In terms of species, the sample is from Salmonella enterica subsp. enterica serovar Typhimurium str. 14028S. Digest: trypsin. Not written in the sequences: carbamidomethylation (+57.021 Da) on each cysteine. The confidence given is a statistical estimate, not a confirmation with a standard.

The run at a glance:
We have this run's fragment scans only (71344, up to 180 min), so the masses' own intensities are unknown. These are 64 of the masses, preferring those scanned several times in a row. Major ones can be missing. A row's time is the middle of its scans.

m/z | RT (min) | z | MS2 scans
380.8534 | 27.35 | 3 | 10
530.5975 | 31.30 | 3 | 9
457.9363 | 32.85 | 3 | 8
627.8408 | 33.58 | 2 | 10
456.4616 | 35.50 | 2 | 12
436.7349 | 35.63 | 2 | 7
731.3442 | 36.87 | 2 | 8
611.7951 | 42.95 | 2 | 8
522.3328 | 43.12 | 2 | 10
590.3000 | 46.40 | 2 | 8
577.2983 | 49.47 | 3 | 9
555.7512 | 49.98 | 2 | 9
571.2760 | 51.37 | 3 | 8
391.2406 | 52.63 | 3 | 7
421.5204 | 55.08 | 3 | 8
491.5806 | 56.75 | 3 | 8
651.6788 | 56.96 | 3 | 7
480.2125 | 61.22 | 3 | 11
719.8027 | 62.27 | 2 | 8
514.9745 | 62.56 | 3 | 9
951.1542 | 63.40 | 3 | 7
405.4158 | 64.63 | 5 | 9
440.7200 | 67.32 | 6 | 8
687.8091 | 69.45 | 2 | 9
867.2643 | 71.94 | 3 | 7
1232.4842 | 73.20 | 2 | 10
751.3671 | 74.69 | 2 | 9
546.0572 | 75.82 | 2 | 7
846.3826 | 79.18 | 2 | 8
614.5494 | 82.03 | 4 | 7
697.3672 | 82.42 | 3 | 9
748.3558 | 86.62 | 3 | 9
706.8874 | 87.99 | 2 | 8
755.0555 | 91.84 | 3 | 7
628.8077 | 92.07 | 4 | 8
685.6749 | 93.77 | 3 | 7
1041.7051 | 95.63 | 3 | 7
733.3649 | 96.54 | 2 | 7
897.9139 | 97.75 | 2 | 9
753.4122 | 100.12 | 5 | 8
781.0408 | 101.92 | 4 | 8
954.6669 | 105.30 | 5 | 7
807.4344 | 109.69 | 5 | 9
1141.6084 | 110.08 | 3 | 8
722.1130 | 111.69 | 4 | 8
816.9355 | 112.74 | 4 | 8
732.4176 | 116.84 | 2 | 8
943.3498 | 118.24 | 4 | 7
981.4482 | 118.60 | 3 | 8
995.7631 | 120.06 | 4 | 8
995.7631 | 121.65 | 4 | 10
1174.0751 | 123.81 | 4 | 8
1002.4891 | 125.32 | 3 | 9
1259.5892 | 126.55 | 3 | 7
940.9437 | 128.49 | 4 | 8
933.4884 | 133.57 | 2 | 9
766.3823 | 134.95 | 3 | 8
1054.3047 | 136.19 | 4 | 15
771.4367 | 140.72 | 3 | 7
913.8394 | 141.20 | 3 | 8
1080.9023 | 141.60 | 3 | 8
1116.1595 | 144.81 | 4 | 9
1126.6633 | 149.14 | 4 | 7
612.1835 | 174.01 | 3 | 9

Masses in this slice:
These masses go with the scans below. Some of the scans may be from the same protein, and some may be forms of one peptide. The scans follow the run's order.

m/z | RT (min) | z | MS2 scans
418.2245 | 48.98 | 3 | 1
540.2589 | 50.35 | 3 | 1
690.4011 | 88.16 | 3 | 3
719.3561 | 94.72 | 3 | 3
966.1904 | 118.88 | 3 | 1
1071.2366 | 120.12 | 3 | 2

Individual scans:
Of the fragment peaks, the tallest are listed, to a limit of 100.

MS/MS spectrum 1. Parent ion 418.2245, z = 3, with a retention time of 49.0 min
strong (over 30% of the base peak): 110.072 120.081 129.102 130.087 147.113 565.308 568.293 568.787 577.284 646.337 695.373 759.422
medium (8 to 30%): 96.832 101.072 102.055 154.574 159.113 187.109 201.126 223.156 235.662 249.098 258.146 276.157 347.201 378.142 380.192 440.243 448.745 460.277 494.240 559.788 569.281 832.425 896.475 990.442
Peaks accounted for: 147.113 y1 +K, 276.157 y2 +E, 460.277 y4 +AL, 646.337 y6 +AD, 759.422 y7 +I, 896.475 y8 +H, 448.745 y8²⁺, 577.284 y10²⁺ +QE, 494.240 b4, 129.102 y1-H2O, 130.087 y1-NH3, 258.146 y2-H2O, 568.293 y10-H2O²⁺, 568.787 y10-NH3²⁺, 380.192 EHI internal, 101.072 immonium Q, 102.055 immonium E, 110.072 immonium H
Sequence: VQEHIADALEK (0.99)
Protein: Succinate-semialdehyde dehydrogenase I (gabD, A0A0F6B5J2)

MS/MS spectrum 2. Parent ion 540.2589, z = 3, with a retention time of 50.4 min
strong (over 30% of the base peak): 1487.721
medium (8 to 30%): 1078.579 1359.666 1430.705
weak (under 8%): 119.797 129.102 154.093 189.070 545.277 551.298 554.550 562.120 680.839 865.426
Peaks accounted for: 545.277 y5, 551.298 y10²⁺, 1359.666 y12 +EE, 1430.705 y13 +A, 1487.721 y14 +G, 189.070 b2 +MG
Sequence: MGAEETRDAINAANR (0.90)
Protein: Succinate-semialdehyde dehydrogenase I (gabD, A0A0F6B5J2)

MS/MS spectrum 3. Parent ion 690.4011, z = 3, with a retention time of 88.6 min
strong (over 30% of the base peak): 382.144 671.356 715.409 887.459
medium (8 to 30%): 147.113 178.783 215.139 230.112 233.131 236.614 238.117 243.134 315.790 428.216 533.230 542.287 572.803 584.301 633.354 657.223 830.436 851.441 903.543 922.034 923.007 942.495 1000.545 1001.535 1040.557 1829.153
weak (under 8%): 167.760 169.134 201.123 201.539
Peaks accounted for: -
Sequence: unassigned

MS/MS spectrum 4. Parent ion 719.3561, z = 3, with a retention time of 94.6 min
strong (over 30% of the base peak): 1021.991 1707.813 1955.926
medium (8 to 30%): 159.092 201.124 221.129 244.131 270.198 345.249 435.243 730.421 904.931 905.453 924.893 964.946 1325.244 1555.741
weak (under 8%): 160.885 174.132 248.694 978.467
Peaks accounted for: 1707.813 y15, 904.931 y16²⁺ +T, 1955.926 y17 +F, 978.467 y17²⁺, 1021.991 y18²⁺ +S, 201.124 b2 +LS
Sequence: LSFTGSTEIGRQLMEQCAK (0.60)
Protein: Succinate-semialdehyde dehydrogenase I (gabD, A0A0F6B5J2), if the peptide is right

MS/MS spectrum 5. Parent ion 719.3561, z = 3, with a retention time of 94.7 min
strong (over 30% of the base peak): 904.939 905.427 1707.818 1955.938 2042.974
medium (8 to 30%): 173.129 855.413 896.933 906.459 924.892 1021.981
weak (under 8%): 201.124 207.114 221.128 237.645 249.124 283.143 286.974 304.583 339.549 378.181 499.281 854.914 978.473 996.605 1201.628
Peaks accounted for: 378.181 y3 +CAK, 1707.818 y15, 904.939 y16²⁺ +T, 1955.938 y17 +F, 978.473 y17²⁺, 2042.974 y18 +S, 1021.981 y18²⁺, 201.124 b2 +LS, 173.129 a2, 221.128 FT-CO internal, 249.124 FT internal
Sequence: LSFTGSTEIGRQLMEQCAK (0.90)
Protein: Succinate-semialdehyde dehydrogenase I (gabD, A0A0F6B5J2)

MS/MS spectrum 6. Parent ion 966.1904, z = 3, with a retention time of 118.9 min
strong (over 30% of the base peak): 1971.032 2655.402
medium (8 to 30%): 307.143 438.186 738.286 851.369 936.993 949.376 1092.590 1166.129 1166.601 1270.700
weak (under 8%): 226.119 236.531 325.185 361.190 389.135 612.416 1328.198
Peaks accounted for: 612.416 y5, 1971.032 y20, 1092.590 y22²⁺ +NV, 1166.129 y23²⁺ +F, 2655.402 y27, 1328.198 y27²⁺, 1270.700 b14, 1166.601 b13-NH3, 226.119 PAG internal, 325.185 NPL internal
Sequence: AGIPAGVFNVVTGSAGDIGGELTSNPLVRK (0.30); or AGLPAGVFNVVTGSAGDIGGELTSNPLVRK (0.30)
The sequence fits with Ile and with Leu.
Protein: Succinate-semialdehyde dehydrogenase I (gabD, A0A0F6B5J2), if the peptide is right

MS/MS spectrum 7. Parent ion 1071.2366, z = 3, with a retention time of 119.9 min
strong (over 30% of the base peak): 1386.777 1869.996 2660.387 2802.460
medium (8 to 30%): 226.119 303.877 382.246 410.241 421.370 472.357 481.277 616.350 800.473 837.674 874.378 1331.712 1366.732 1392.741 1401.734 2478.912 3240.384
Peaks accounted for: 616.350 y5, 800.473 y7 +LA, 1386.777 y13, 2660.387 y25, 2802.460 y27 +AA, 1401.734 y27²⁺, 226.119 b3 +AGP, 410.241 b5 +AL, 481.277 b6 +A, 1392.741 y27-H2O²⁺, 382.246 a5
Sequence: AGPALAAGCTMVLKPASQTPFSALALAELAQR (0.60)
Protein: Succinate-semialdehyde dehydrogenase I (gabD, A0A0F6B5J2), if the peptide is right

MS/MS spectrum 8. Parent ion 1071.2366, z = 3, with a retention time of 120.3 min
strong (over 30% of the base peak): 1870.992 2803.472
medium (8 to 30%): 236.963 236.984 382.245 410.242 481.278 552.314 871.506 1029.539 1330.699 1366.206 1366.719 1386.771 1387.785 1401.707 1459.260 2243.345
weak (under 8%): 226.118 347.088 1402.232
Peaks accounted for: 871.506 y8, 1386.771 y13, 1870.992 y18, 1330.699 y25²⁺, 1366.206 y26²⁺ +A, 226.118 b3 +AGP, 410.242 b5 +AL, 481.278 b6 +A, 552.314 b7 +A, 382.245 a5, 1366.719 y26²⁺ 13C, 1387.785 y13 13C
Sequence: AGPALAAGCTMVLKPASQTPFSALALAELAQR (0.60)
Protein: Succinate-semialdehyde dehydrogenase I (gabD, A0A0F6B5J2), if the peptide is right

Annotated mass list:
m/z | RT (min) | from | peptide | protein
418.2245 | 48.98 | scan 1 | VQEHIADALEK | gabD
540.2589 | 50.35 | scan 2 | MGAEETRDAINAANR | gabD
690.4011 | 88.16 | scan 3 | unknown | -
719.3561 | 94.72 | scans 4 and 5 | LSFTGSTEIGRQLMEQCAK | gabD
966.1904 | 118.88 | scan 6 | AGIPAGVFNVVTGSAGDIGGELTSNPLVRK (only a guess) | gabD, if the peptide is right
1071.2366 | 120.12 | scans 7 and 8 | AGPALAAGCTMVLKPASQTPFSALALAELAQR (uncertain) | gabD, if the peptide is right

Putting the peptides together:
- Scans 1, 2 and 5: 3 peptides of Succinate-semialdehyde dehydrogenase I (gabD, A0A0F6B5J2). These scans cover residues 45-59, 229-247 and 340-350 of its 482 residues. Scans 4, 6, 7 and 8 may belong here too.